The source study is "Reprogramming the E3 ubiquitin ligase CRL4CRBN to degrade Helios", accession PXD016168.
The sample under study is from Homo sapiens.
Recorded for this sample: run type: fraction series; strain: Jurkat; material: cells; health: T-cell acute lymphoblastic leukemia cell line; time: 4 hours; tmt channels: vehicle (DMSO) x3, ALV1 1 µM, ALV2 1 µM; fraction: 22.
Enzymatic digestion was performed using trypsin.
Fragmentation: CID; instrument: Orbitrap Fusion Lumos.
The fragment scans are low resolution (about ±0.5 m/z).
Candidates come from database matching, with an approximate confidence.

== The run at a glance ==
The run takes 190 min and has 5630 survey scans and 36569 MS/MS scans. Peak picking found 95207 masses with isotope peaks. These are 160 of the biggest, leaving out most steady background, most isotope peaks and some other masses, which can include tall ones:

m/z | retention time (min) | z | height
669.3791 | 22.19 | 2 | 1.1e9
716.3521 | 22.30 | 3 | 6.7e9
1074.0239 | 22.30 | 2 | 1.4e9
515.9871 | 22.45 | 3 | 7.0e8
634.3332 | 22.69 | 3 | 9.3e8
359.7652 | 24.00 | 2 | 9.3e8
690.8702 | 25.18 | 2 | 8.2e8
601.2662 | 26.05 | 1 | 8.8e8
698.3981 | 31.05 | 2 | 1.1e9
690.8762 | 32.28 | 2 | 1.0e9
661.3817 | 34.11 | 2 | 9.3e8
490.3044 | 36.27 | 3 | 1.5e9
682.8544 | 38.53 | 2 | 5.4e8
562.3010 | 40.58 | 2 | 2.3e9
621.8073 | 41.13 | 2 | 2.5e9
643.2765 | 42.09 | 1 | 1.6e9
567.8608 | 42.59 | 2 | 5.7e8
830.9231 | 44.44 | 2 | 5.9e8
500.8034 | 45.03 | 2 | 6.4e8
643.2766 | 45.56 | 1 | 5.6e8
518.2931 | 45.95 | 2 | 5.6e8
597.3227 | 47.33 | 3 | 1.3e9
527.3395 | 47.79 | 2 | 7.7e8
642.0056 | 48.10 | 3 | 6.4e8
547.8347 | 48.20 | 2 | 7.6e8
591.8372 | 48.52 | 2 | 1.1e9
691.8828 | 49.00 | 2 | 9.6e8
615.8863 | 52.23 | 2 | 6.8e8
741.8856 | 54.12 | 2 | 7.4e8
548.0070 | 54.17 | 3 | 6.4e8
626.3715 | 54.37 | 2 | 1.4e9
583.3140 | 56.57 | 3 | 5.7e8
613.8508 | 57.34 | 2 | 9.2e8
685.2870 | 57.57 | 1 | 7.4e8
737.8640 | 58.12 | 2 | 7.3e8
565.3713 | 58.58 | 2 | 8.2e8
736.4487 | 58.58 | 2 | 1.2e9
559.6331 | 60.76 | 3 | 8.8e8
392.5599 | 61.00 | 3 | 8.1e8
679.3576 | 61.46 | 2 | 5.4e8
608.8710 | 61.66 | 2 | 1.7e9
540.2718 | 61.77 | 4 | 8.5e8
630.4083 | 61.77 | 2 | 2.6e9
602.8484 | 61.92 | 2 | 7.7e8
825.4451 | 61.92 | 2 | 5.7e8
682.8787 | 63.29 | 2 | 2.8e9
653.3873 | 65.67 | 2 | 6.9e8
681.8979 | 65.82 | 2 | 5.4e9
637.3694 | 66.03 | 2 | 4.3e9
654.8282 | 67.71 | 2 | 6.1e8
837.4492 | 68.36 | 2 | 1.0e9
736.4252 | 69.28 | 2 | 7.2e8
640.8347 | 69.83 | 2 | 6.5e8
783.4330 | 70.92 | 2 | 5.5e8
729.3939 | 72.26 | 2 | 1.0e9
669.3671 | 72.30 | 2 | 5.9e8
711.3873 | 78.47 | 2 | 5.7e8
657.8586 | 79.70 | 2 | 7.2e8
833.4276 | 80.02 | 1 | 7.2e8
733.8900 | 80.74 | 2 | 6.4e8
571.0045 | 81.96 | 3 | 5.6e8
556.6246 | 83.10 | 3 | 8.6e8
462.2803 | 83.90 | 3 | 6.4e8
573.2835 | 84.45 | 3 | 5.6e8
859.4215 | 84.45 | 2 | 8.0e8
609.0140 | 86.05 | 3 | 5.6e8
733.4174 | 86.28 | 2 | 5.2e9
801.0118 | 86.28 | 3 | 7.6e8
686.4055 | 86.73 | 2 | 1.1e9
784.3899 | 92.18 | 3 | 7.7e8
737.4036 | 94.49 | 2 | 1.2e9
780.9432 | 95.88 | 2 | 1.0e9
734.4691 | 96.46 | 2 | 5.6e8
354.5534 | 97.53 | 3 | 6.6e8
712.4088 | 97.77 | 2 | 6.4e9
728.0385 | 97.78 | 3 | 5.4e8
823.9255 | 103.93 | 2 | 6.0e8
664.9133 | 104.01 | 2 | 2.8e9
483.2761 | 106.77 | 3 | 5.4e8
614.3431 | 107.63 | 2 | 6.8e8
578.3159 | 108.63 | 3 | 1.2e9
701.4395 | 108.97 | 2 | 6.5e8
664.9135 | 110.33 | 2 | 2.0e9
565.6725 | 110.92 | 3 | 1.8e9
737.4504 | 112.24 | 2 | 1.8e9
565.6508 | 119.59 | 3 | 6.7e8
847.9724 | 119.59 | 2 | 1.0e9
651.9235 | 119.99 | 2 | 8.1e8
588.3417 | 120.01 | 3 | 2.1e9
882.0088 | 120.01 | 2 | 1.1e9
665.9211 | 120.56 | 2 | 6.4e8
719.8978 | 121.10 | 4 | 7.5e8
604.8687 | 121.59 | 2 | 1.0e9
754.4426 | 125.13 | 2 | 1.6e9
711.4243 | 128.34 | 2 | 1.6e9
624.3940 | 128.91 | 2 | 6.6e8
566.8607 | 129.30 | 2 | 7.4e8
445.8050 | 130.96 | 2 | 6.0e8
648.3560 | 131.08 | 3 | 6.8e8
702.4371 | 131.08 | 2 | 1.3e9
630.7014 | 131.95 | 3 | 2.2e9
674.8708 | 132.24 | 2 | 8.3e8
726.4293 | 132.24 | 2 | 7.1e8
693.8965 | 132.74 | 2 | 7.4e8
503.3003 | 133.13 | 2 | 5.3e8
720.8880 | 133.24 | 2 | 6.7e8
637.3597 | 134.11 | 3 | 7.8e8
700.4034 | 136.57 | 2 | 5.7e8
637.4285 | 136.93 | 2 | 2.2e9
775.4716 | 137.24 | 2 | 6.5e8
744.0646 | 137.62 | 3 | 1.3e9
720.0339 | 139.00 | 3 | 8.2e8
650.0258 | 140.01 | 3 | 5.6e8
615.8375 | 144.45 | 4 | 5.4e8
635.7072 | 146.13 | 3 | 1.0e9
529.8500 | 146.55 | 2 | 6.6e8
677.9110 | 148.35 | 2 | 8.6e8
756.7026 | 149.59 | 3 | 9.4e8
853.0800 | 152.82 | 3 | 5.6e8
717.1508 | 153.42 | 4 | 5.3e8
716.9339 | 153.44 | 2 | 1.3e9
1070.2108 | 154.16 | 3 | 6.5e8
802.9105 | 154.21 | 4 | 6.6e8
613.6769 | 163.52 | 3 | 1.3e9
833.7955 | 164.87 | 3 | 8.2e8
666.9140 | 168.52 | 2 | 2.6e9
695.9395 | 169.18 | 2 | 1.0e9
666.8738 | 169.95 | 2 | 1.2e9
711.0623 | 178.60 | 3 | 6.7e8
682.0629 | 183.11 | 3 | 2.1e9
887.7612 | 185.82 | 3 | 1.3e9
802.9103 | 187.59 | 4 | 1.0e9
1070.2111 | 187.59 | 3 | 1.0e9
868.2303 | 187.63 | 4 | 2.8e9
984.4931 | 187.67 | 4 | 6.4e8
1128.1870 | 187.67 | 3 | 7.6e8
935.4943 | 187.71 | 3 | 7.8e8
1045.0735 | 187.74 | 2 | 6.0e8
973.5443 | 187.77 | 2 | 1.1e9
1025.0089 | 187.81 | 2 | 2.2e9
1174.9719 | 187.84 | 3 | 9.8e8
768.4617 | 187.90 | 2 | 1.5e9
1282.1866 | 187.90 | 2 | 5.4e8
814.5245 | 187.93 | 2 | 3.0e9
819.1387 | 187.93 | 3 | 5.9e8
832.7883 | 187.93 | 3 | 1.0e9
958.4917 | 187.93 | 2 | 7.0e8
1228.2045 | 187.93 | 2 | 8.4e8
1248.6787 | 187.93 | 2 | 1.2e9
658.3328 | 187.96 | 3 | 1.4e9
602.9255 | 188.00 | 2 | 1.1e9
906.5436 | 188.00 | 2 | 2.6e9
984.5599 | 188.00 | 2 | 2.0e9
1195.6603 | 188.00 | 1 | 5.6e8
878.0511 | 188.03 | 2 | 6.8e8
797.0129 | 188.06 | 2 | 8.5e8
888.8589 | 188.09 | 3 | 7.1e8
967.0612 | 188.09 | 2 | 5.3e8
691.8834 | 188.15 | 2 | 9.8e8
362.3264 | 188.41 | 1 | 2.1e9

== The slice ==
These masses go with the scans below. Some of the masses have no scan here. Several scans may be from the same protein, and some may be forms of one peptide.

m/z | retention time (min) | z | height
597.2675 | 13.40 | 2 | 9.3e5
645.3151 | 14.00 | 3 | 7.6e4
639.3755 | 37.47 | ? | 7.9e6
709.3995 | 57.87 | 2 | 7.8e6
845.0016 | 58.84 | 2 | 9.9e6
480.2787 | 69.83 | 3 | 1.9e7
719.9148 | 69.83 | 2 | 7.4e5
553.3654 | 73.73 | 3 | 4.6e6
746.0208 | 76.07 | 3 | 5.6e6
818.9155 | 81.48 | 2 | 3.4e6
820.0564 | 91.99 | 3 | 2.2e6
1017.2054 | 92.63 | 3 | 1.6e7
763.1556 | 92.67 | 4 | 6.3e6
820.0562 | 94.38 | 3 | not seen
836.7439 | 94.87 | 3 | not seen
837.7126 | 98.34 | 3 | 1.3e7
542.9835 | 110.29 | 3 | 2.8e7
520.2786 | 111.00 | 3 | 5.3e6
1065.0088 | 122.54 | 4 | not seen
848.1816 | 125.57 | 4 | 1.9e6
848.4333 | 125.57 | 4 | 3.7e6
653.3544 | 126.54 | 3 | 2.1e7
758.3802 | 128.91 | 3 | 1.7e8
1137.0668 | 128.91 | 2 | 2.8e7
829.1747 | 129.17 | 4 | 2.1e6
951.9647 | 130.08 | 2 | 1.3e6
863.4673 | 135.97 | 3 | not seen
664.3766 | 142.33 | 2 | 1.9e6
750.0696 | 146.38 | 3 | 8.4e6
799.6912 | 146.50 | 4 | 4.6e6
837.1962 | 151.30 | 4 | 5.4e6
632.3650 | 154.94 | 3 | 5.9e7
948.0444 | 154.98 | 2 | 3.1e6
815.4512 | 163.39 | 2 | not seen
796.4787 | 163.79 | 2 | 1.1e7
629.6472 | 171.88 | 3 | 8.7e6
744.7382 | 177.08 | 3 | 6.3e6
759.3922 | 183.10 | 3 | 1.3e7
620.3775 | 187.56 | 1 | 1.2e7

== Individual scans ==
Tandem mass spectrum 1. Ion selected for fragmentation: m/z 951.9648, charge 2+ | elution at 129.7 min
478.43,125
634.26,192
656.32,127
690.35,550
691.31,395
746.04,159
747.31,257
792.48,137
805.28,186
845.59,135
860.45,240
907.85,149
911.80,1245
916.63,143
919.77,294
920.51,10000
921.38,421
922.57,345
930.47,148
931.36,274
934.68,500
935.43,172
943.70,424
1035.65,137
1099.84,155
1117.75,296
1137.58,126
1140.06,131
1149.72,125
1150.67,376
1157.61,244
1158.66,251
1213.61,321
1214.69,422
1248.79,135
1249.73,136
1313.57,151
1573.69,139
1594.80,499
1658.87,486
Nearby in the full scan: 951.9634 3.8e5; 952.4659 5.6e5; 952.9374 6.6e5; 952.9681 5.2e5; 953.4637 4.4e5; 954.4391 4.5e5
Ranked matches:
1) [+229.1629]-TFLNM[+15.9949]FVDSNQDAR 90%
Peak identities: 690.35 [y6] | 1213.61 [b8]

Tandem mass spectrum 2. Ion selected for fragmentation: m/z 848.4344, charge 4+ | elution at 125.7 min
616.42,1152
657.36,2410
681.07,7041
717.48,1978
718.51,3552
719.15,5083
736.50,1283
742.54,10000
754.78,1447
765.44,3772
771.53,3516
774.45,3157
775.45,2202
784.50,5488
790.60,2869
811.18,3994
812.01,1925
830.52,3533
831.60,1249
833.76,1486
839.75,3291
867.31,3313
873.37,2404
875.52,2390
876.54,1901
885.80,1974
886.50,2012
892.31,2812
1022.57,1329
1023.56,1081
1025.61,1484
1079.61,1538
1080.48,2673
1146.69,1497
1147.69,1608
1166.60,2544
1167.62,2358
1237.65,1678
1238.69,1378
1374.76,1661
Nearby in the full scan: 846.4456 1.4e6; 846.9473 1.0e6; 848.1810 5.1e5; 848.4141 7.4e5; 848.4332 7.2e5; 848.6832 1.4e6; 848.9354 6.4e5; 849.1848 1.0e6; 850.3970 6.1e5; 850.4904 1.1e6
Ranked matches:
1) [+229.1629]-SHAVGTAGDMHTLLPGHGALASGFTGPMSLGGR as its M+1 isotope 90%
Peak identities: 657.36 [b18+++] | 681.07 [b19+++] | 717.48 [y7] | 718.51 [b20+++] | 742.54 [b21+++] | 771.53 [b22+++] | 774.45 [y8] | 811.18 [b14++] | 875.52 [y9] | 1022.57 [y10] | 1023.56 [y10 M+1] | 1025.61 [b9] | 1079.61 [y11] | 1166.60 [y12] | 1167.62 [y12 M+1] | 1237.65 [y13] | 1238.69 [y13 M+1] | 1374.76 [y29-H2O++]

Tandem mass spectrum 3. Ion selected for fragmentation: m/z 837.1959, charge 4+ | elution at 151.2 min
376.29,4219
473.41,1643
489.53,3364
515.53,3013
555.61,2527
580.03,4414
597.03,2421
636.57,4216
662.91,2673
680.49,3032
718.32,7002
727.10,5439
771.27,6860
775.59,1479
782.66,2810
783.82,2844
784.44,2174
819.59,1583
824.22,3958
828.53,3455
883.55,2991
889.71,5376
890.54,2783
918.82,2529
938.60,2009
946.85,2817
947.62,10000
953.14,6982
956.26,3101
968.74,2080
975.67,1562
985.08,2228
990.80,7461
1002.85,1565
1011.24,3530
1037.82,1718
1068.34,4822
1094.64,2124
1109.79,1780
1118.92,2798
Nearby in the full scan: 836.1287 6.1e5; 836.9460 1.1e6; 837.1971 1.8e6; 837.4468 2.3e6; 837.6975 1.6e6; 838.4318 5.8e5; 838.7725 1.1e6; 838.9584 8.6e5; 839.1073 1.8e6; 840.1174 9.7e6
Ranked matches: unassigned

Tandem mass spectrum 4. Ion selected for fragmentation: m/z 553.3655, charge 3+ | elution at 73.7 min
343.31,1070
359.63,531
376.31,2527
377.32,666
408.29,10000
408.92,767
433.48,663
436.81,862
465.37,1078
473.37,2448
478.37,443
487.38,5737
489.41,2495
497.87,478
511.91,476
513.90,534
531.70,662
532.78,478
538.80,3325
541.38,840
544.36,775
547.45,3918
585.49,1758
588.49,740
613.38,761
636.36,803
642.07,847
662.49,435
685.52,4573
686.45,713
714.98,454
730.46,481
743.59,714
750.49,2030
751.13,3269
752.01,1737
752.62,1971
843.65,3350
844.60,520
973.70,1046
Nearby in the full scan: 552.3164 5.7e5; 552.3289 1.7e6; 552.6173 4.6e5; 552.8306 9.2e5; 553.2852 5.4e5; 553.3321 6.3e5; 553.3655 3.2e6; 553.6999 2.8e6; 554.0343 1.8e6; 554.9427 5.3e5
Ranked matches:
1) [+229.1629]-K[+229.1629]LDGTPVIK[+229.1629] 99%
Peak identities: 343.31 [y4++] | 376.31 [y1] | 377.32 [y1 M+1] | 408.29 [b3++] | 436.81 [b4++] | 478.37 [b5-H2O++] | 487.38 [b5++] | 489.41 [y2] | 547.45 [precursor-H2O+++] | 585.49 [b7++] | 588.49 [y3] | 642.07 [b8++] | 685.52 [y4] | 686.45 [y4 M+1] | 843.65 [y6] | 844.60 [y6 M+1] | 973.70 [b5]

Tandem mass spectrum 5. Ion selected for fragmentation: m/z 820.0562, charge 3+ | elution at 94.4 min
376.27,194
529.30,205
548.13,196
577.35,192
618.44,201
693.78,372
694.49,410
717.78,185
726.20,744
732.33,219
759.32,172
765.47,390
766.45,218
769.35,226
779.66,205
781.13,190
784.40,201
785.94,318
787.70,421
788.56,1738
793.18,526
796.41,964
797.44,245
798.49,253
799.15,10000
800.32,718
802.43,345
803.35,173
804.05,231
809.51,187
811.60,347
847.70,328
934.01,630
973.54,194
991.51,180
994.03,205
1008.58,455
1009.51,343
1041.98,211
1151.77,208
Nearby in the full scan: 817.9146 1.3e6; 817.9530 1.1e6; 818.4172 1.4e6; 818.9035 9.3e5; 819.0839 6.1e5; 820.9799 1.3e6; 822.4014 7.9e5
Ranked matches:
1) [+229.1629]-M[+15.9949]TDTERDQIDQDAQIFMR 90%
Peak identities: 726.20 [b10++] | 765.47 [y6] | 766.45 [y6 M+1] | 847.70 [b12++] | 1008.58 [y8] | 1009.51 [y8 M+1]

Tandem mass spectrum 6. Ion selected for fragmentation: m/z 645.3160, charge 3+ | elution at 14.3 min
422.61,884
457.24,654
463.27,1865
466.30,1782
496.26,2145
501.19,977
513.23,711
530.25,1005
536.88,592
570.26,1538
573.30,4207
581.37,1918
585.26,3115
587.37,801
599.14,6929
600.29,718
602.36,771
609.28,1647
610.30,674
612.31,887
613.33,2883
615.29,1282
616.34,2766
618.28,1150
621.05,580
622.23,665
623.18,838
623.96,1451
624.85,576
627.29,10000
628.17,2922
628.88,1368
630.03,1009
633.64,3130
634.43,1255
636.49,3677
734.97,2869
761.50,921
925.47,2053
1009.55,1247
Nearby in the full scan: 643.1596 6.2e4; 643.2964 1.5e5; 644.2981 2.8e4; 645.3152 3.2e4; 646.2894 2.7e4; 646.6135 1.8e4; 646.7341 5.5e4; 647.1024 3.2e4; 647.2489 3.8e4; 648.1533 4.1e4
Ranked matches:
1) [+229.1629]-AGTSSQTM[+15.9949]PTNM[+15.9949]PPPR 90%
Peak identities: 463.27 [y8++] | 466.30 [y4] | 496.26 [b8-H2O++] | 536.88 [y9++] | 587.37 [y10++] | 613.33 [y5] | 615.29 [b5-H2O] | 734.97 [b12++] | 761.50 [b6] | 925.47 [y8] | 1009.55 [b8]

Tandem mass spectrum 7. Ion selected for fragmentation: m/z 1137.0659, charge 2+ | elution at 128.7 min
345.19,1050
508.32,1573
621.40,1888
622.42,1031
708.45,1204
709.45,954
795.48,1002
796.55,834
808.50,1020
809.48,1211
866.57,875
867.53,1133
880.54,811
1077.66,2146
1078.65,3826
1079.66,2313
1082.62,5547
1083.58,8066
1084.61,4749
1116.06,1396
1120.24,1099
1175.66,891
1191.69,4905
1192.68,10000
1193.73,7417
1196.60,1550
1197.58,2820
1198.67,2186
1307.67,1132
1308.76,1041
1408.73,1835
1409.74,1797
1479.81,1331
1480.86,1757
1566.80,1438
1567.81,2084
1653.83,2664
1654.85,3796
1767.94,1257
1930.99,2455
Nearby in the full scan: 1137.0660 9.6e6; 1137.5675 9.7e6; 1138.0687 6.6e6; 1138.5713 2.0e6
Ranked matches:
1) [+229.1629]-DYLSSATDNPTASSLFAQR 99%
Peak identities: 345.19 [b1] | 508.32 [b2] | 621.40 [b3] | 708.45 [b4] | 795.48 [b5] | 808.50 [y7] | 866.57 [b6] | 1077.66 [y10] | 1082.62 [b8] | 1191.69 [y11] | 1196.60 [b9]

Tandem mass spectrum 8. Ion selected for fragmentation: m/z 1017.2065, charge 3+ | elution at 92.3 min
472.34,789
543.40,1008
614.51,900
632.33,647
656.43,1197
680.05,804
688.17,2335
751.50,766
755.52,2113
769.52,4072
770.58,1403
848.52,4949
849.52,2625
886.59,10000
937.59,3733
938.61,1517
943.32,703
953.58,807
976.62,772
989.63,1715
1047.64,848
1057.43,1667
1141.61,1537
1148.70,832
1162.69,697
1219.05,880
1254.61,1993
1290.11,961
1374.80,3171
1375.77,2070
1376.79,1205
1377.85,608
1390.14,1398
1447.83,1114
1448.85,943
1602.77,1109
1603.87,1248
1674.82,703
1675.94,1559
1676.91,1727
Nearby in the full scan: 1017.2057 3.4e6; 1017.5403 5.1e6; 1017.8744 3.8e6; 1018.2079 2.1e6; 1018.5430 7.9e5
Ranked matches:
1) [+229.1629]-QNPSLPAPQTLAGGNPETAQPHAGTLPR 99%
Peak identities: 472.34 [b2] | 543.40 [y5] | 614.51 [y6] | 632.33 [b10++] | 656.43 [b4] | 688.17 [y13++] | 769.52 [b5] | 770.58 [b5 M+1] | 848.52 [y8] | 886.59 [b16++] | 937.59 [b7] | 938.61 [b7 M+1] | 976.62 [y9] | 1047.64 [y10] | 1057.43 [y21++] | 1148.70 [y11] | 1162.69 [b9] | 1219.05 [b22++] | 1254.61 [b23++] | 1290.11 [y26++] | 1374.80 [y13] | 1375.77 [y13 M+1] | 1390.14 [b26++] | 1447.83 [b12] | 1448.85 [b12 M+1] | 1602.77 [y16] | 1603.87 [y16 M+1] | 1675.94 [b15] | 1676.91 [b15 M+1]

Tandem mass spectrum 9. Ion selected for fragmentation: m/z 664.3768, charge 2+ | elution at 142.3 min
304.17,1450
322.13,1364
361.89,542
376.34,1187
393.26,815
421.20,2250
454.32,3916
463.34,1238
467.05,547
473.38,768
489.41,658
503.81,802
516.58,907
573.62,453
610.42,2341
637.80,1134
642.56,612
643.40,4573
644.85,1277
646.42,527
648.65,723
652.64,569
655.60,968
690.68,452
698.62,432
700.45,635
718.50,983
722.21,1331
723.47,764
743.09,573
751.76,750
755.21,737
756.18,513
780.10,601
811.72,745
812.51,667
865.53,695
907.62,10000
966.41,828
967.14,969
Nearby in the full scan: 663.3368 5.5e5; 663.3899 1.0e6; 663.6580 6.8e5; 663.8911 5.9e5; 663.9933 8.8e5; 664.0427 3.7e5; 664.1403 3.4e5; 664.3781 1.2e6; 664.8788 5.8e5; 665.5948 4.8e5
Ranked matches:
1) SSFVPSLFSK[+229.1629] 99%
Peak identities: 304.17 [b3-H2O] | 322.13 [b3] | 376.34 [y1] | 393.26 [a4] | 421.20 [b4] | 454.32 [y6++] | 463.34 [y2] | 503.81 [y7++] | 610.42 [y3] | 655.60 [precursor-H2O++] | 700.45 [b7-H2O] | 718.50 [b7] | 723.47 [y4] | 865.53 [b8] | 907.62 [y6]

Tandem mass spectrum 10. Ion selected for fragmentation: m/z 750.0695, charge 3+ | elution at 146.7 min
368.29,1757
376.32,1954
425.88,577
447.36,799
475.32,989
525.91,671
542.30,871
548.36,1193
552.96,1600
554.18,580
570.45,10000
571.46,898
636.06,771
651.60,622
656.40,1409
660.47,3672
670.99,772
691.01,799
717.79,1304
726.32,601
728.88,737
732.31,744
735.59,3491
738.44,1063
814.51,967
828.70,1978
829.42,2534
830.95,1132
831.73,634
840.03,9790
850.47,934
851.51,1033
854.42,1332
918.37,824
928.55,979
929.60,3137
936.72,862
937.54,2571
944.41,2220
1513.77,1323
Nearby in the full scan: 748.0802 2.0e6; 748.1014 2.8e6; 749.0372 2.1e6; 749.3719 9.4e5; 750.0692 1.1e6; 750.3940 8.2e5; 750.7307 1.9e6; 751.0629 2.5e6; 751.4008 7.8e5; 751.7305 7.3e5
Ranked matches:
1) [+229.1629]-NLIPM[+15.9949]DPN[+0.9840]GLSDPYVK[+229.1629] 95%
Peak identities: 368.29 [y4++] | 376.32 [y1] | 425.88 [y5++] | 475.32 [y2] | 525.91 [y7++] | 570.45 [b3] | 651.60 [y10-H2O++] | 656.40 [b10++] | 660.47 [y10++] | 691.01 [b11-H2O++] | 717.79 [y11++] | 735.59 [y4] | 814.51 [b5] | 830.95 [y13-H2O++] | 840.03 [y13++] | 850.47 [y5] | 929.60 [b6] | 937.54 [y6] | 1513.77 [b12]

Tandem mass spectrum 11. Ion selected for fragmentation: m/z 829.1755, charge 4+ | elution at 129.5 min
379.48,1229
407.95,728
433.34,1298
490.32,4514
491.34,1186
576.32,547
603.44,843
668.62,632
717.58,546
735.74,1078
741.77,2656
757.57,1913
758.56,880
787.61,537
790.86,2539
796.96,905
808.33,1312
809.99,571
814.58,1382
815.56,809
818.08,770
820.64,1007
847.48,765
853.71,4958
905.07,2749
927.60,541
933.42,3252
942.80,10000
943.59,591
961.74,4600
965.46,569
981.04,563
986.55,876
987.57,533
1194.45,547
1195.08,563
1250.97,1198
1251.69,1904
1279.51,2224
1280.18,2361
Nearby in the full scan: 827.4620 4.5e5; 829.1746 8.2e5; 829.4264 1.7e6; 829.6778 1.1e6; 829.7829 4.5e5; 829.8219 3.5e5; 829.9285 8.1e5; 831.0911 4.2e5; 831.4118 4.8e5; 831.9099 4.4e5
Ranked matches:
1) [+229.1629]-TFSEGTHFTESHSSLSSSTFLGPGLGGK[+229.1629] 60%
2) something unlisted 40%
Peak identities: 379.48 [y6++] | 407.95 [y7++] | 433.34 [y2] | 490.32 [y3] | 491.34 [y3 M+1] | 603.44 [y4] | 757.57 [y6] | 758.56 [y6 M+1] | 809.99 [y15-H2O++] | 814.58 [y7] | 815.56 [y7 M+1] | 927.60 [y8] | 965.46 [y18-H2O++] | 1250.97 [b21++] | 1279.51 [b22++]

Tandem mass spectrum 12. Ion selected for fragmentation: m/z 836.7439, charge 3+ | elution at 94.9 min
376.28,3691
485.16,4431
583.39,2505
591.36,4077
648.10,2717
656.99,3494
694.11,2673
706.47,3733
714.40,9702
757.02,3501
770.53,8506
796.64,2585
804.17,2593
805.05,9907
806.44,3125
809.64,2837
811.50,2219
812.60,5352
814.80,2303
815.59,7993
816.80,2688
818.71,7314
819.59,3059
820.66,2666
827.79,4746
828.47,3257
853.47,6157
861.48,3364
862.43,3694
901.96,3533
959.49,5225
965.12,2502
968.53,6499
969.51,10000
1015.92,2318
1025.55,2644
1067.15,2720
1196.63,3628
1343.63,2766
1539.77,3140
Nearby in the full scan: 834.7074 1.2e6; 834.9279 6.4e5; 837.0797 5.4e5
Ranked matches:
1) [+229.1629]-IAC[+57.0215]HEEPVM[+15.9949]DLDFDSQK[+229.1629] 99%
Peak identities: 376.28 [y1] | 485.16 [b6++ or y6++] | 583.39 [b8++] | 591.36 [y3] | 648.10 [b9-H2O++] | 656.99 [b9++] | 706.47 [y4] | 714.40 [b10++] | 770.53 [y11++] | 828.47 [b12++] | 853.47 [y5] | 901.96 [b13++] | 959.49 [b14++] | 968.53 [y6] | 969.51 [b6] | 1067.15 [b16++] | 1196.63 [y8] | 1343.63 [y9] | 1539.77 [y11]

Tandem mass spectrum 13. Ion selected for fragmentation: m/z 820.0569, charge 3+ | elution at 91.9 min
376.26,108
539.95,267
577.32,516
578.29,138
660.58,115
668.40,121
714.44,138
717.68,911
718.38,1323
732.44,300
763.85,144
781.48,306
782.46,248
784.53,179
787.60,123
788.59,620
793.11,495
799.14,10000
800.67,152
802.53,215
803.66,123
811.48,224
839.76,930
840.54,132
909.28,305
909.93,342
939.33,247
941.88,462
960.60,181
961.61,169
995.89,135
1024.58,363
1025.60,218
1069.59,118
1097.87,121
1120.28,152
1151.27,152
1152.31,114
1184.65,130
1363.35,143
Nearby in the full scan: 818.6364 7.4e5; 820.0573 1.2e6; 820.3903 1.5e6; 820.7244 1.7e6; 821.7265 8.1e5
Ranked matches:
1) [+229.1629]-MTDTERDQIDQDAQIFM[+15.9949]R 90%
Peak identities: 539.95 [b7++] | 577.32 [b3] | 578.29 [b3 M+1] | 717.68 [b10++] | 781.48 [y6] | 839.76 [b12++] | 939.33 [b14++] | 941.88 [y15++] | 1024.58 [y8] | 1025.60 [y8 M+1]

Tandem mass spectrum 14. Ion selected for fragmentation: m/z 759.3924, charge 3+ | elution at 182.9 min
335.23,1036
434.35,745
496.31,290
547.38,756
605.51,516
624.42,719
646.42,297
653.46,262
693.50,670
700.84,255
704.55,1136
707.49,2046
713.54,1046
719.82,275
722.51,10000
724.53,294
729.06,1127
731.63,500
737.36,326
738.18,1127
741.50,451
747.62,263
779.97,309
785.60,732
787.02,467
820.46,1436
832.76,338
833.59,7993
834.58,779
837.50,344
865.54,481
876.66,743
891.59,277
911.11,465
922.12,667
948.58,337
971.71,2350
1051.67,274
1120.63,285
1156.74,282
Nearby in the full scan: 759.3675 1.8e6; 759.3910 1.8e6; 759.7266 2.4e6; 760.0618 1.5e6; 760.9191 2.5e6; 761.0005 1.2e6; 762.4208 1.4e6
Ranked matches:
1) [+229.1629]-YLVVEPPEGDGALC[+57.0215]LVC[+57.0215]R 99%
Peak identities: 335.23 [y2] | 434.35 [y3] | 547.38 [y4] | 605.51 [b3] | 693.50 [b11++] | 704.55 [b4] | 707.49 [y5] | 713.54 [y13-H2O++] | 722.51 [y13++] | 729.06 [b12++] | 785.60 [b13++] | 787.02 [y14++] | 820.46 [y6] | 833.59 [b5] | 834.58 [b5 M+1] | 865.54 [b14++] | 891.59 [y7] | 922.12 [b15++] | 948.58 [y8] | 971.71 [b16++] | 1051.67 [b17++] | 1120.63 [y10] | 1156.74 [b8]

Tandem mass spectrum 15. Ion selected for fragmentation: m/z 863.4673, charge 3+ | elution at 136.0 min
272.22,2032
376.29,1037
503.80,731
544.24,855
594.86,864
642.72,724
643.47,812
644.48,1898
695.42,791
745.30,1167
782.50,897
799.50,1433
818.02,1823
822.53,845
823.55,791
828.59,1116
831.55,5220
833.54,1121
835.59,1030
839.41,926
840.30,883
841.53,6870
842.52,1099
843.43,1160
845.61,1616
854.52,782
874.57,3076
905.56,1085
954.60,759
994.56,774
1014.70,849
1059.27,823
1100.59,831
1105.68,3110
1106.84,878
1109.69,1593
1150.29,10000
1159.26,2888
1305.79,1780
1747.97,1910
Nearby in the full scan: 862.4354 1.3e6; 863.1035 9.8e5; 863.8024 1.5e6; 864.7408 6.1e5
Ranked matches:
1) [+229.1629]-YSTNPITVTVSQNLPSGQTVPR 90%
Peak identities: 272.22 [y2] | 503.80 [b7++] | 642.72 [y12++] | 695.42 [b4] | 818.02 [b13++] | 833.54 [y16-H2O++] | 841.53 [y8] | 874.57 [b14++] | 905.56 [b6] | 954.60 [y9] | 1059.27 [b18++] | 1100.59 [b19-H2O++] | 1105.68 [b8] | 1106.84 [b8 M+1] | 1109.69 [b19++] | 1150.29 [b20-H2O++] | 1159.26 [b20++] | 1305.79 [b10] | 1747.97 [b14]

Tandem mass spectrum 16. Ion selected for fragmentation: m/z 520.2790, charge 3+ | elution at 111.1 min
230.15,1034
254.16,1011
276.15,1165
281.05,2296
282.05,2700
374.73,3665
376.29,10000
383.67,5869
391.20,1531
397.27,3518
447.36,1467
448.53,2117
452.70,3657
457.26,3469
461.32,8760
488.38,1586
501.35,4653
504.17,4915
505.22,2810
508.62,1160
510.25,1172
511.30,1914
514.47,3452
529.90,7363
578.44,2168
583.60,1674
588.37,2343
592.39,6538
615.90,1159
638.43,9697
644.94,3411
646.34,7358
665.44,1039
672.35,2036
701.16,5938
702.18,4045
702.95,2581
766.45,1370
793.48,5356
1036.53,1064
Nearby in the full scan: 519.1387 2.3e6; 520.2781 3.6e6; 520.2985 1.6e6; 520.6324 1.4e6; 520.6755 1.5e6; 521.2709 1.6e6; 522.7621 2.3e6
Ranked matches:
1) NRDFLFQDFK[+229.1629] 99%
Peak identities: 254.16 [b2-NH3] | 376.29 [y1] | 397.27 [b6++] | 457.26 [y5++] | 461.32 [b7++] | 578.44 [y7-H2O++] | 583.60 [b9-H2O++] | 592.39 [b9++] | 638.43 [y3] | 644.94 [y8++] | 646.34 [b5] | 766.45 [y4] | 793.48 [b6] | 1036.53 [b8]

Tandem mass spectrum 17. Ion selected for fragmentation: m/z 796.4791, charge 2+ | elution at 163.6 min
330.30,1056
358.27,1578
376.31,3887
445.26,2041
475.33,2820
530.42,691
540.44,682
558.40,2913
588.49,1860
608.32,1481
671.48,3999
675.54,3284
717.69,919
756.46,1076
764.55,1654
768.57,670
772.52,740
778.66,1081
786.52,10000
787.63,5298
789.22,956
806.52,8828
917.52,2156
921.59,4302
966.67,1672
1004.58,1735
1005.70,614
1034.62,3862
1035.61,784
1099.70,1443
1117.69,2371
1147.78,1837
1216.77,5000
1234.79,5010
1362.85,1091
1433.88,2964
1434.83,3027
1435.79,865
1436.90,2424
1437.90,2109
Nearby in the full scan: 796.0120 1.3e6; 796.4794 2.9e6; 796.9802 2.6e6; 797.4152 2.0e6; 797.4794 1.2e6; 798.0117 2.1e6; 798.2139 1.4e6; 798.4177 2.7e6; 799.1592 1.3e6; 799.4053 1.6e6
Ranked matches:
1) [+229.1629]-QSLLDMSLVK[+229.1629] 99%
Peak identities: 330.30 [a1] | 358.27 [b1] | 376.31 [y1] | 445.26 [b2] | 475.33 [y2] | 530.42 [a3] | 540.44 [b3-H2O] | 558.40 [b3] | 588.49 [y3] | 671.48 [b4] | 675.54 [y4] | 768.57 [b5-H2O] | 786.52 [b5] | 806.52 [y5] | 917.52 [b6] | 921.59 [y6] | 1004.58 [b7] | 1005.70 [b7 M+1] | 1034.62 [y7] | 1035.61 [y7 M+1] | 1099.70 [b8-H2O] | 1117.69 [b8] | 1147.78 [y8] | 1216.77 [b9] | 1234.79 [y9]

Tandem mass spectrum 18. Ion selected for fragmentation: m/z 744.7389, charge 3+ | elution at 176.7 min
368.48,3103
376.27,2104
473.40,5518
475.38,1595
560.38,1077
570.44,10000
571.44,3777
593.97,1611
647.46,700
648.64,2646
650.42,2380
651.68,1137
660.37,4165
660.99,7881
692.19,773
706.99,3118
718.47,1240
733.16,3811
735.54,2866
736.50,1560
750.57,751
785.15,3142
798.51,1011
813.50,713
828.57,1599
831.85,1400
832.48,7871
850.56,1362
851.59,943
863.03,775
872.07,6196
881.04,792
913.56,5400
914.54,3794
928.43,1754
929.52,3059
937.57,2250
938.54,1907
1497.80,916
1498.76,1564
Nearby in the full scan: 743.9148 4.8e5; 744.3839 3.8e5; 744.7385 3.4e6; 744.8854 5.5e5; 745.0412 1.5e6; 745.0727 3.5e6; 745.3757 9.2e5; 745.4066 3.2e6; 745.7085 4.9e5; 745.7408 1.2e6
Against scan 10, the neutral mass is about 15.99 Da lighter. Recurring here: scan 10's b3, y1, y2, y4, y4++, y5, y6 and y10++. Moved by the same mass, divided by the ion's charge: that scan's b5 to 798.51, b6 to 913.56, b10++ to 648.64, b12 to 1497.80, y13++ to 831.85.
Ranked matches:
1) [+229.1629]-NLIPMDPN[+0.9840]GLSDPYVK[+229.1629] 95%
Peak identities: 368.48 [y4++] | 376.27 [y1] | 475.38 [y2] | 570.44 [b3] | 571.44 [b3 M+1] | 648.64 [b10++] | 650.42 [b4-NH3] | 660.37 [y10++] | 692.19 [b11++] | 735.54 [y4] | 736.50 [y4 M+1] | 798.51 [b5] | 831.85 [y13++] | 850.56 [y5] | 851.59 [y5 M+1] | 913.56 [b6] | 914.54 [b6 M+1] | 937.57 [y6] | 1497.80 [b12]

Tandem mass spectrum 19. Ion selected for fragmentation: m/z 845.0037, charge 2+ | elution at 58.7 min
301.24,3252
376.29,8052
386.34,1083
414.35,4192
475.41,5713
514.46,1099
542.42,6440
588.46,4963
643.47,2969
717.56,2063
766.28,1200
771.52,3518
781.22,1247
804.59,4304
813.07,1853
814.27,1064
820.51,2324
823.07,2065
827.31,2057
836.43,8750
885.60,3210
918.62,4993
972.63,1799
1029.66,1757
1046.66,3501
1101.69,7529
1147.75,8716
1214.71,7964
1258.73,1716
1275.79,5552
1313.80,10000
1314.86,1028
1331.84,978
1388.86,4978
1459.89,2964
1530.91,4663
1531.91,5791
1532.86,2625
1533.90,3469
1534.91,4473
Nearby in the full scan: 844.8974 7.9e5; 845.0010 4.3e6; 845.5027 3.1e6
Ranked matches:
1) [+229.1629]-ALQTQNSEIVK[+229.1629] 99%
Peak identities: 301.24 [b1] | 376.29 [y1] | 386.34 [a2] | 414.35 [b2] | 475.41 [y2] | 514.46 [a3] | 542.42 [b3] | 588.46 [y3] | 643.47 [b4] | 717.56 [y4] | 771.52 [b5] | 804.59 [y5] | 836.43 [precursor-H2O++] | 885.60 [b6] | 918.62 [y6] | 972.63 [b7] | 1029.66 [y7-NH3] | 1046.66 [y7] | 1101.69 [b8] | 1147.75 [y8] | 1214.71 [b9] | 1258.73 [y9-NH3] | 1275.79 [y9] | 1313.80 [b10] | 1314.86 [b10 M+1] | 1388.86 [y10]

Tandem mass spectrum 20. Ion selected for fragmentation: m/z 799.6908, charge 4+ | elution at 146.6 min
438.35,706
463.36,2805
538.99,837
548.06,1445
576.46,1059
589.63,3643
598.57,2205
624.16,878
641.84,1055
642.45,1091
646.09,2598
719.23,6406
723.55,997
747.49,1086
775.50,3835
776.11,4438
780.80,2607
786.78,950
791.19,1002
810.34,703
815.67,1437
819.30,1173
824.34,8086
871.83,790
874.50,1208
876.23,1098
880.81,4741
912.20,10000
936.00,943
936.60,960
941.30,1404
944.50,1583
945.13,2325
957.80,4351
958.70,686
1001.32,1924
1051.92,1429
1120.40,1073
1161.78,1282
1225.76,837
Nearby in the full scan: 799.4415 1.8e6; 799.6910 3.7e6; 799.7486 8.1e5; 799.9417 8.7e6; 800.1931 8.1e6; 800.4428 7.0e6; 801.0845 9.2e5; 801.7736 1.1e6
Ranked matches:
1) [+229.1629]-HLPTISSETLQLSNYSTHPIGNLSK[+229.1629] 99%
Peak identities: 463.36 [y2] | 548.06 [b8++ or y8++] | 576.46 [y3] | 598.57 [b9++ or y9++] | 641.84 [y10++] | 719.23 [b11++] | 723.55 [y11++] | 747.49 [y5] | 775.50 [b12++] | 780.80 [y12++] | 819.30 [b13++] | 824.34 [y13++] | 876.23 [b14++] | 880.81 [y14++] | 912.20 [b23+++] | 944.50 [y15++] | 957.80 [b15++ or y7] | 1001.32 [y16++ or b16++] | 1051.92 [y17++ or b17++] | 1120.40 [b18++]

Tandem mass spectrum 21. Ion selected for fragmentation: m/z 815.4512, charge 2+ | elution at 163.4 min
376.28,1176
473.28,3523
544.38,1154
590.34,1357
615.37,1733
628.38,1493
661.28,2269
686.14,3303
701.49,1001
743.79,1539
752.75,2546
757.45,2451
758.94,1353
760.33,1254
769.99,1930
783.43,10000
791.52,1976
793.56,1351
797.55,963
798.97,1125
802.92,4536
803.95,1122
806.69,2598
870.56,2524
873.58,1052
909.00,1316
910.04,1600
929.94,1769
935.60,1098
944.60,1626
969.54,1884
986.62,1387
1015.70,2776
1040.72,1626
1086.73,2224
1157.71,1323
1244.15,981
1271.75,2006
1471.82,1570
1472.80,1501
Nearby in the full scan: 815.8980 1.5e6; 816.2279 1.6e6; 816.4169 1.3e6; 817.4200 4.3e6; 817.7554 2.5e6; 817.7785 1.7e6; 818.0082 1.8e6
Ranked matches:
1) [+229.1629]-ENAAAALVALAC[+57.0215]AR 99%
Peak identities: 473.28 [b2] | 544.38 [b3] | 590.34 [y5] | 615.37 [b4] | 661.28 [y6] | 757.45 [b6] | 760.33 [y7] | 806.69 [precursor-H2O++] | 870.56 [b7] | 873.58 [y8] | 944.60 [y9] | 969.54 [b8] | 1015.70 [y10] | 1040.72 [b9] | 1086.73 [y11] | 1157.71 [y12] | 1271.75 [y13]

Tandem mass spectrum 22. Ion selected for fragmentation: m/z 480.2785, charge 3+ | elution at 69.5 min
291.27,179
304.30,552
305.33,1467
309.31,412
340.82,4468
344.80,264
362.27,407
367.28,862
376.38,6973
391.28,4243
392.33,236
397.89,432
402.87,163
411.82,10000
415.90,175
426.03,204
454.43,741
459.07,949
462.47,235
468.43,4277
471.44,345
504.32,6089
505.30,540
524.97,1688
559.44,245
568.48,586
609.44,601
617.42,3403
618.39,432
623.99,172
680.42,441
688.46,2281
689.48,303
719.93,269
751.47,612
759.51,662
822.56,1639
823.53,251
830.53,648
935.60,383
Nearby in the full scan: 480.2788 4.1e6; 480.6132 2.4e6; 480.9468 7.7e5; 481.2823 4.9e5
Ranked matches:
1) [+229.1629]-HLEAAALLSER 99%
Peak identities: 304.30 [y2] | 305.33 [b3++] | 309.31 [y5++] | 340.82 [b4++] | 344.80 [y6++] | 367.28 [b1] | 376.38 [b5++] | 391.28 [y3] | 392.33 [y3 M+1] | 411.82 [b6++] | 468.43 [b7++] | 504.32 [y4] | 505.30 [y4 M+1] | 524.97 [b8++] | 559.44 [b9-H2O++] | 568.48 [b9++] | 609.44 [b3] | 617.42 [y5] | 618.39 [y5 M+1] | 680.42 [b4] | 688.46 [y6] | 689.48 [y6 M+1] | 751.47 [b5] | 759.51 [y7] | 822.56 [b6] | 823.53 [b6 M+1] | 830.53 [y8] | 935.60 [b7]

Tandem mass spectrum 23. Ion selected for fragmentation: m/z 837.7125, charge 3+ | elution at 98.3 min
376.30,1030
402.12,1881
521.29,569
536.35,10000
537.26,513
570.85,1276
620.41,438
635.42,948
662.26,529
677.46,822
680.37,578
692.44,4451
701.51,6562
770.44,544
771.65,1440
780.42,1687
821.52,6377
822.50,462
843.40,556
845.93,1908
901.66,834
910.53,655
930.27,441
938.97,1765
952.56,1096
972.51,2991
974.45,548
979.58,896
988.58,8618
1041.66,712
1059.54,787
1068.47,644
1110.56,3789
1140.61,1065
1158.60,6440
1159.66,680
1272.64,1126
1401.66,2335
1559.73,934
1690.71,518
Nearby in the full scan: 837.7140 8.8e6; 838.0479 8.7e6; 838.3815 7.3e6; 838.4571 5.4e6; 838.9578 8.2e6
Ranked matches:
1) [+229.1629]-TYADYESVNEC[+57.0215]M[+15.9949]E[-18.0106]GVC[+57.0215]K[+229.1629] 75%
2) [+229.1629]-TYADYESVNE[-18.0106]C[+57.0215]M[+15.9949]EGVC[+57.0215]K[+229.1629] 10%
3) something unlisted 15%
Peak identities for the first candidate: 376.30 [y1] | 402.12 [y5++] | 536.35 [y2] | 537.26 [y2 M+1] | 570.85 [b8-H2O++] | 620.41 [y8++] | 635.42 [y3] | 662.26 [b4-H2O] | 677.46 [y9++] | 680.37 [b4] | 692.44 [y4] | 701.51 [b10++] | 770.44 [y11++] | 843.40 [b5] | 845.93 [b12-H2O++] | 901.66 [b13-H2O++] | 910.53 [b13++] | 938.97 [b14++] | 972.51 [b6] | 979.58 [b15-H2O++] | 988.58 [b15++] | 1041.66 [b7-H2O] | 1059.54 [b7] | 1068.47 [b16++] | 1110.56 [y7] | 1140.61 [b8-H2O] | 1158.60 [b8] | 1159.66 [b8 M+1] | 1272.64 [b9] | 1401.66 [b10] | 1690.71 [b12-H2O]

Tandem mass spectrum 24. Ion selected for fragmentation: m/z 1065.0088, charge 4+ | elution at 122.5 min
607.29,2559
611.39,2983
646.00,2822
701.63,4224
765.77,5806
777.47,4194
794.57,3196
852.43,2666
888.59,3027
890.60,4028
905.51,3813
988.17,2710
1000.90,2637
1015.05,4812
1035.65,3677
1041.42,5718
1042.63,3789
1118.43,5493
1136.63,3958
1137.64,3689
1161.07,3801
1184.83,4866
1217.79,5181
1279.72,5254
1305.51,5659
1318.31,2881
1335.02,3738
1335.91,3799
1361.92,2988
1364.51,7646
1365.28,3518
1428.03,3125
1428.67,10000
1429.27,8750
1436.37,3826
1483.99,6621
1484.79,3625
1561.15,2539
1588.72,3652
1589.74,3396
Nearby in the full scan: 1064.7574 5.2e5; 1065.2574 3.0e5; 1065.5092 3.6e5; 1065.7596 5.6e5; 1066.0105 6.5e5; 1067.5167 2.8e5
Ranked matches:
1) [+229.1629]-NPAVYNFTHQGAGLNMTVHSALDSDEQSHQAVTEAMR as its M+1 isotope 85%
2) something unlisted 15%
Peak identities: 607.29 [y5] | 611.39 [b4] | 701.63 [b10++] | 777.47 [y7] | 852.43 [y15++] | 888.59 [b6] | 905.51 [y8] | 988.17 [y18++] | 1000.90 [b26+++] | 1035.65 [b7] | 1136.63 [b8] | 1335.02 [b23++] | 1335.91 [y24++] | 1364.51 [y25++] | 1428.03 [y27++] | 1561.15 [y29++] | 1588.72 [y14] | 1589.74 [y14 M+1]

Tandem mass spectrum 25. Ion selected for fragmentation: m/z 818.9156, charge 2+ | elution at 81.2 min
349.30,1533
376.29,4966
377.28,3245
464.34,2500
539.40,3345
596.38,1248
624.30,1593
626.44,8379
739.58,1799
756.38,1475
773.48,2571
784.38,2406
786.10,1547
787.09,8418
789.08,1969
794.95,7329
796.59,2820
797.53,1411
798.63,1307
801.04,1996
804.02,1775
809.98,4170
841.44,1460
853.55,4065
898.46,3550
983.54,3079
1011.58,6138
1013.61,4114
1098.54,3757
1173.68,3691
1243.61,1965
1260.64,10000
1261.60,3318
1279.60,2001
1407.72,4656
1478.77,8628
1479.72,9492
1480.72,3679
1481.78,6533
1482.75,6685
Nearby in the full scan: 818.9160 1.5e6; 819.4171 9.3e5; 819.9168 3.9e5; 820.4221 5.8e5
Ranked matches:
1) [+229.1629]-FSC[+57.0215]C[+57.0215]GGISYK[+229.1629] 99%
Peak identities: 349.30 [a1] | 376.29 [y1] | 464.34 [b2] | 539.40 [y2] | 596.38 [a3] | 624.30 [b3] | 626.44 [y3] | 739.58 [y4] | 756.38 [a4] | 784.38 [b4] | 796.59 [y5] | 797.53 [y5 M+1] | 809.98 [precursor-H2O++] | 841.44 [b5] | 853.55 [y6] | 898.46 [b6] | 1011.58 [b7] | 1013.61 [y7] | 1098.54 [b8] | 1173.68 [y8] | 1243.61 [b9-H2O or y9-NH3] | 1260.64 [y9]

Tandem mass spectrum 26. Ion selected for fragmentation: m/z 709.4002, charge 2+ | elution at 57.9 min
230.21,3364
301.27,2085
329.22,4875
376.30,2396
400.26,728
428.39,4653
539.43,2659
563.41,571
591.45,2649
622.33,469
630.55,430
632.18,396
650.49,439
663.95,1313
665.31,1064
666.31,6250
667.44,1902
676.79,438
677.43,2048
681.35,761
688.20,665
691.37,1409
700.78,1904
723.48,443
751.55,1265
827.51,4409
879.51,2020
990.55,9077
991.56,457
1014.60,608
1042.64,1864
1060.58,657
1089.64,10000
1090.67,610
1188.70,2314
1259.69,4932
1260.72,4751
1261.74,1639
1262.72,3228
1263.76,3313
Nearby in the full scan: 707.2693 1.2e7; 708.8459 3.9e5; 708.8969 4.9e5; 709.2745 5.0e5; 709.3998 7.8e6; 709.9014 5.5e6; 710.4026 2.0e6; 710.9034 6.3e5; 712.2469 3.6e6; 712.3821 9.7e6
Ranked matches:
1) [+229.1629]-VVYC[+57.0215]QYK[+229.1629] 99%
Peak identities: 301.27 [a1] | 329.22 [b1] | 376.30 [y1] | 400.26 [a2] | 428.39 [b2] | 539.43 [y2] | 563.41 [a3] | 591.45 [b3] | 650.49 [y3-NH3] | 667.44 [y3] | 700.78 [precursor-H2O++] | 723.48 [a4] | 751.55 [b4] | 827.51 [y4] | 879.51 [b5] | 990.55 [y5] | 991.56 [y5 M+1] | 1014.60 [a6] | 1042.64 [b6] | 1089.64 [y6] | 1090.67 [y6 M+1]

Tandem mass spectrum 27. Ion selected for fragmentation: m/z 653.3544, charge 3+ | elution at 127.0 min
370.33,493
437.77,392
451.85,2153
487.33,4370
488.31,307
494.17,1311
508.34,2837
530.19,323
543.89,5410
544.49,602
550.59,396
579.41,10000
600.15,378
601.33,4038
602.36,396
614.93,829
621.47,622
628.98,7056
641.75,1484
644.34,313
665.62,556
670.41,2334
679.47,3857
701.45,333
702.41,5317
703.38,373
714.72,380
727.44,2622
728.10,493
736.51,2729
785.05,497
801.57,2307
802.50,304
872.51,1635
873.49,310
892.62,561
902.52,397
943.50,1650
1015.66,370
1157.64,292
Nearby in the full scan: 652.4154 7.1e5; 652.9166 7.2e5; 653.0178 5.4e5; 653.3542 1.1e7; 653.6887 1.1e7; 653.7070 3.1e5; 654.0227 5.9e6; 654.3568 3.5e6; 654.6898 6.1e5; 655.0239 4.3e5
Ranked matches:
1) [+229.1629]-HIMQYIAAVTNPSQR 99%
Peak identities: 370.33 [b4++] | 451.85 [b5++] | 487.33 [y4] | 488.31 [y4 M+1] | 508.34 [b6++] | 543.89 [b7++] | 579.41 [b8++] | 601.33 [y5] | 602.36 [y5 M+1] | 628.98 [b9++] | 670.41 [b10-H2O++] | 679.47 [b10++] | 702.41 [y6] | 703.38 [y6 M+1] | 727.44 [b11-H2O++] | 736.51 [b11++] | 785.05 [b12++] | 801.57 [y7] | 802.50 [y7 M+1] | 872.51 [y8] | 873.49 [y8 M+1] | 892.62 [b14++] | 902.52 [b5] | 943.50 [y9] | 1015.66 [b6] | 1157.64 [b8]

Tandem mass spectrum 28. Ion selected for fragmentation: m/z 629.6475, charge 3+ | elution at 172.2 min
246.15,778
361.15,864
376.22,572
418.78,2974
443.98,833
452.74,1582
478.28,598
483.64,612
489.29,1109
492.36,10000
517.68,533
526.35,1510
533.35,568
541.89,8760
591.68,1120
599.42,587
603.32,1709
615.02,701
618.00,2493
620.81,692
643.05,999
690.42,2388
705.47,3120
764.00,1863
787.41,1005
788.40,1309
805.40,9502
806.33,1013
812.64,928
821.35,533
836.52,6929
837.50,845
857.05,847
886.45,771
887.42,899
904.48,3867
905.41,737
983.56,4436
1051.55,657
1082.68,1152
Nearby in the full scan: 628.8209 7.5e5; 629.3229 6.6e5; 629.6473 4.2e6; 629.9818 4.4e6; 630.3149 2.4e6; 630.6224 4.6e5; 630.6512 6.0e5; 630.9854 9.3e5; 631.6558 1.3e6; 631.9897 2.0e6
Ranked matches:
1) [+229.1629]-TFLNMFVDSNQDAR 99%
Peak identities: 246.15 [y2] | 361.15 [y3] | 418.78 [b5++] | 443.98 [y8-H2O++] | 452.74 [y8++] | 478.28 [b2] | 489.29 [y4] | 492.36 [b6++] | 526.35 [y9++] | 541.89 [b7++] | 591.68 [y10++] | 599.42 [b8++] | 603.32 [y5] | 643.05 [b9++] | 690.42 [y6] | 705.47 [b4 or y12++] | 764.00 [b11++] | 787.41 [y7-H2O] | 788.40 [y7-NH3] | 805.40 [y7] | 806.33 [y7 M+1] | 812.64 [b12-H2O++] | 821.35 [b12++] | 836.52 [b5] | 837.50 [b5 M+1] | 857.05 [b13++] | 886.45 [y8-H2O] | 887.42 [y8-NH3] | 904.48 [y8] | 905.41 [y8 M+1] | 983.56 [b6] | 1051.55 [y9] | 1082.68 [b7]

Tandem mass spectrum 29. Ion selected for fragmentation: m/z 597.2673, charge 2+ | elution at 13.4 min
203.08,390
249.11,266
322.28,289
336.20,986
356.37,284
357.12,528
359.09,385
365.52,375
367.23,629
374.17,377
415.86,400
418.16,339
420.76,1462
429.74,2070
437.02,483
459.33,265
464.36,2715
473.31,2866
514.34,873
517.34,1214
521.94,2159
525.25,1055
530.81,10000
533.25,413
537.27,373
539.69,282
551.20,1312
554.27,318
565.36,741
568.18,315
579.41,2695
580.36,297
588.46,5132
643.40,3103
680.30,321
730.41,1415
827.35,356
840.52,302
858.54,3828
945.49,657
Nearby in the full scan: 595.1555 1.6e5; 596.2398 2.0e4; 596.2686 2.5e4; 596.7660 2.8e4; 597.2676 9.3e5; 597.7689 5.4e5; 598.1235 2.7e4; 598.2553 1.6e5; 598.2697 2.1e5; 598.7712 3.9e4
Ranked matches:
1) [+229.1629]-HFESQSDD 99%
Peak identities: 249.11 [y2] | 336.20 [y3] | 367.23 [b1] | 420.76 [b5-H2O++] | 429.74 [b5++] | 464.36 [y4 or b6-H2O++] | 473.31 [b6++] | 514.34 [b2] | 521.94 [b7-H2O++] | 530.81 [b7++] | 533.25 [y5-H2O] | 551.20 [y5] | 588.46 [precursor-H2O++] | 643.40 [b3] | 680.30 [y6] | 730.41 [b4] | 827.35 [y7] | 840.52 [b5-H2O] | 858.54 [b5] | 945.49 [b6]

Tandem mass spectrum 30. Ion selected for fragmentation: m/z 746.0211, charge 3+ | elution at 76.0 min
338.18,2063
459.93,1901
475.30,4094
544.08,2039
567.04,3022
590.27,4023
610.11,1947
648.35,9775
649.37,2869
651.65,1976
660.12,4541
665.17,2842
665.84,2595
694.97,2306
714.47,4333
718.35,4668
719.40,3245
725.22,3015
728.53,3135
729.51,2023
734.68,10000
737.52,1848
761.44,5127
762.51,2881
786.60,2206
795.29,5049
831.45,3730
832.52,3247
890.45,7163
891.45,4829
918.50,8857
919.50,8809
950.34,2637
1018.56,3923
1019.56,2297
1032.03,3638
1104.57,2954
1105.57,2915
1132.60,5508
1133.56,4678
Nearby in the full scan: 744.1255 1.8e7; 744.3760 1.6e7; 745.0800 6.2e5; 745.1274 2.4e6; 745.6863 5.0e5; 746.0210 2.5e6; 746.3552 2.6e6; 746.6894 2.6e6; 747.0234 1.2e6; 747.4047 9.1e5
Ranked matches:
1) [+229.1629]-DTSDLEQNWSLQDHYR 99%
Peak identities: 338.18 [y2] | 459.93 [y7++] | 475.30 [y3] | 567.04 [b8++] | 590.27 [y4] | 610.11 [y9++] | 648.35 [b4] | 649.37 [b4 M+1] | 660.12 [b9++] | 718.35 [y5] | 761.44 [b5] | 762.51 [b5 M+1] | 795.29 [y12++] | 831.45 [y6] | 890.45 [b6] | 891.45 [b6 M+1] | 918.50 [y7] | 950.34 [b14++] | 1018.56 [b7] | 1019.56 [b7 M+1] | 1104.57 [y8] | 1132.60 [b8] | 1133.56 [b8 M+1]

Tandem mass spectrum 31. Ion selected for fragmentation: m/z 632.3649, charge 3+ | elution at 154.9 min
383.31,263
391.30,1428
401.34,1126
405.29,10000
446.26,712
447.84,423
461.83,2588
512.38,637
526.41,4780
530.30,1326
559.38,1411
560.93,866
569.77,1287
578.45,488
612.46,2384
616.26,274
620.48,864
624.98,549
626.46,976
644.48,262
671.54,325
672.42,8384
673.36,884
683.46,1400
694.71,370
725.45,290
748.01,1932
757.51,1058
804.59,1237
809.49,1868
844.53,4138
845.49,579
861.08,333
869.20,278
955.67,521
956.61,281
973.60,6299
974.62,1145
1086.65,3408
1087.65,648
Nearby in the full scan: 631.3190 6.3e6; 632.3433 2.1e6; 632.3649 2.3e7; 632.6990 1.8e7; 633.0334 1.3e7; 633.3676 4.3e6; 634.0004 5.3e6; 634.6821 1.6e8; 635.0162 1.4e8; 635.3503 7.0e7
Ranked matches:
1) [+229.1629]-SELLHIESQVELLR 99%
Peak identities: 383.31 [y3-H2O] | 401.34 [y3] | 405.29 [b5++] | 446.26 [b2] | 461.83 [b6++] | 512.38 [y4-H2O] | 526.41 [b7++] | 530.30 [y4] | 559.38 [b3] | 560.93 [b8-H2O++] | 569.77 [b8++] | 612.46 [y10++ or y5-NH3] | 624.98 [b9-H2O++] | 626.46 [precursor-H2O+++] | 644.48 [a4] | 672.42 [b4] | 673.36 [b4 M+1] | 683.46 [b10++] | 725.45 [y12++] | 748.01 [b11++] | 757.51 [y6] | 804.59 [b12++] | 809.49 [b5] | 844.53 [y7] | 845.49 [y7 M+1] | 861.08 [b13++] | 973.60 [y8] | 974.62 [y8 M+1] | 1086.65 [y9] | 1087.65 [y9 M+1]

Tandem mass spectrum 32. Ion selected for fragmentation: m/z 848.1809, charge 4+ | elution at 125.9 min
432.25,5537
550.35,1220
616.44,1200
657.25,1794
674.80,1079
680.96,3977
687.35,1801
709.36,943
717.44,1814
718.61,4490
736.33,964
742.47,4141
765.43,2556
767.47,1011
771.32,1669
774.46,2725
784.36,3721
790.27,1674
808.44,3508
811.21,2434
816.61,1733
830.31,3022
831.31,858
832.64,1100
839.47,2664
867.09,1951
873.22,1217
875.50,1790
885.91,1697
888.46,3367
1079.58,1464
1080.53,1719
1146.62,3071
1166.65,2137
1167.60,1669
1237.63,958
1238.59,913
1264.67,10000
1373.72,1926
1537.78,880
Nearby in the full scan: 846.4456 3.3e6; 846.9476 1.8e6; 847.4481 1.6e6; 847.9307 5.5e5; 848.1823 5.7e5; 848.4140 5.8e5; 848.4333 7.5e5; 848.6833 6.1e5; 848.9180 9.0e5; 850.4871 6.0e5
Ranked matches:
1) [+229.1629]-SHAVGTAGDMHTLLPGHGALASGFTGPMSLGGR 90%
Peak identities: 657.25 [b18+++] | 680.96 [b19+++] | 717.44 [y7] | 718.61 [b20+++] | 742.47 [b21+++] | 765.43 [b6-NH3 or b22-H2O+++] | 771.32 [b22+++] | 774.46 [y8] | 790.27 [b23+++] | 808.44 [y17++] | 811.21 [b14++] | 839.47 [b24+++] | 873.22 [b25+++] | 875.50 [y9] | 885.91 [y19++ or b26-H2O+++] | 888.46 [b16++] | 1079.58 [y11] | 1166.65 [y12] | 1167.60 [y12 M+1] | 1237.63 [y13] | 1238.59 [y13 M+1]

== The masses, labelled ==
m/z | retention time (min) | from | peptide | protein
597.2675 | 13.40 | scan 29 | [+229.1629]-HFESQSDD | CASP7
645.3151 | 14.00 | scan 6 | [+229.1629]-AGTSSQTM[+15.9949]PTNM[+15.9949]PPPR | MED14
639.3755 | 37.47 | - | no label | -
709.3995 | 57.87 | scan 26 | [+229.1629]-VVYC[+57.0215]QYK[+229.1629] | TRMT6
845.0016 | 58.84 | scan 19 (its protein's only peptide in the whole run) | [+229.1629]-ALQTQNSEIVK[+229.1629] | MTF2 (rests on one peptide)
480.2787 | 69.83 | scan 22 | [+229.1629]-HLEAAALLSER | TRMT6
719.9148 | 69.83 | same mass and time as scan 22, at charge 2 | [+229.1629]-HLEAAALLSER | TRMT6
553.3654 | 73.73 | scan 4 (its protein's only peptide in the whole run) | [+229.1629]-K[+229.1629]LDGTPVIK[+229.1629] | DNAL1 (rests on one peptide)
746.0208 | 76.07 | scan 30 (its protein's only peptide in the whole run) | [+229.1629]-DTSDLEQNWSLQDHYR | CCDC14 (rests on one peptide)
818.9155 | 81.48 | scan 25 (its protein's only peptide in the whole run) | [+229.1629]-FSC[+57.0215]C[+57.0215]GGISYK[+229.1629] | TSPAN33 (rests on one peptide)
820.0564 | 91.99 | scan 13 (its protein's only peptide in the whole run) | [+229.1629]-MTDTERDQIDQDAQIFM[+15.9949]R | STX18 (rests on one peptide)
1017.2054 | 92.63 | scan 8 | [+229.1629]-QNPSLPAPQTLAGGNPETAQPHAGTLPR | ARHGAP17
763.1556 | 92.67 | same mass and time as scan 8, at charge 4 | [+229.1629]-QNPSLPAPQTLAGGNPETAQPHAGTLPR | ARHGAP17
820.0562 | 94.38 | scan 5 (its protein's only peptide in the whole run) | [+229.1629]-M[+15.9949]TDTERDQIDQDAQIFMR | STX18 (rests on one peptide)
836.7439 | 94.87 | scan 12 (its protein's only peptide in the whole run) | [+229.1629]-IAC[+57.0215]HEEPVM[+15.9949]DLDFDSQK[+229.1629] | GNB1L (rests on one peptide)
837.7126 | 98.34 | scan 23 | [+229.1629]-TYADYESVNEC[+57.0215]M[+15.9949]E[-18.0106]GVC[+57.0215]K[+229.1629] (site uncertain) | ERH
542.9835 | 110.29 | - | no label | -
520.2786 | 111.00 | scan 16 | NRDFLFQDFK[+229.1629] | MYO1G
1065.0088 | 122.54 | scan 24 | [+229.1629]-NPAVYNFTHQGAGLNMTVHSALDSDEQSHQAVTEAMR as its M+1 isotope | MYO1G
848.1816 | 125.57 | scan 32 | [+229.1629]-SHAVGTAGDMHTLLPGHGALASGFTGPMSLGGR | TCF3
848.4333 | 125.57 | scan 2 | [+229.1629]-SHAVGTAGDMHTLLPGHGALASGFTGPMSLGGR as its M+1 isotope | TCF3
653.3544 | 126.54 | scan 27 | [+229.1629]-HIMQYIAAVTNPSQR | MYO1G
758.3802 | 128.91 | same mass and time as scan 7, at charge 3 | [+229.1629]-DYLSSATDNPTASSLFAQR | MYO1G
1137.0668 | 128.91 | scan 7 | [+229.1629]-DYLSSATDNPTASSLFAQR | MYO1G
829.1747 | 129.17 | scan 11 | [+229.1629]-TFSEGTHFTESHSSLSSSTFLGPGLGGK[+229.1629] (uncertain) | TCF3, if the peptide is right
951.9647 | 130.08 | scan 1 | [+229.1629]-TFLNM[+15.9949]FVDSNQDAR | MED14
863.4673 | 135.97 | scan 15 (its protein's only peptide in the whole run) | [+229.1629]-YSTNPITVTVSQNLPSGQTVPR | TAB3 (rests on one peptide)
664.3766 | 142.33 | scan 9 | SSFVPSLFSK[+229.1629] | CASP7
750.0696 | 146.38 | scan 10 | [+229.1629]-NLIPM[+15.9949]DPN[+0.9840]GLSDPYVK[+229.1629] | PRKCA (or a close relative)
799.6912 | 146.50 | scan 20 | [+229.1629]-HLPTISSETLQLSNYSTHPIGNLSK[+229.1629] | MED14
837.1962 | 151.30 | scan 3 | no label | -
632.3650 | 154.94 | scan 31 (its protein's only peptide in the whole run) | [+229.1629]-SELLHIESQVELLR | MTRR (rests on one peptide)
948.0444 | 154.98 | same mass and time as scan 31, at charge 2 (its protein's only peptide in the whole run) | [+229.1629]-SELLHIESQVELLR | MTRR (rests on one peptide)
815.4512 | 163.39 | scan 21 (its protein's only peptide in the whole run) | [+229.1629]-ENAAAALVALAC[+57.0215]AR | HECTD4 (rests on one peptide)
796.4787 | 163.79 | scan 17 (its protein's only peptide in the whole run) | [+229.1629]-QSLLDMSLVK[+229.1629] | CDCA4 (rests on one peptide)
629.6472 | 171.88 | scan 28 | [+229.1629]-TFLNMFVDSNQDAR | MED14
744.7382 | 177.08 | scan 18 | [+229.1629]-NLIPMDPN[+0.9840]GLSDPYVK[+229.1629] | PRKCA (or a close relative)
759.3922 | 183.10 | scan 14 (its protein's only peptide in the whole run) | [+229.1629]-YLVVEPPEGDGALC[+57.0215]LVC[+57.0215]R | EPM2AIP1 (rests on one peptide)
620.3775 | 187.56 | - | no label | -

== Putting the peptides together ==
- Scans 1, 6, 20 and 28: 3 peptides of Mediator of RNA polymerase II transcription subunit 14 (MED14, O60244). These scans cover residues 511-535, 961-974 and 1147-1162 of its 1454 residues.
- Scans 7, 16, 24 and 27: 4 peptides of Unconventional myosin-Ig (MYO1G, B0I1T2). These scans cover residues 114-128, 224-260, 535-544 and 838-856 of its 1018 residues.
- Scans 9 and 29: 2 peptides of Caspase-7 (CASP7, P55210). These scans cover residues 29-38 and 272-279 of its 303 residues.
- Scans 22 and 26: 2 peptides of tRNA (adenine(58)-N(1))-methyltransferase non-catalytic subunit TRM6 (TRMT6, Q9UJA5). These scans cover residues 357-367 and 398-404 of its 497 residues.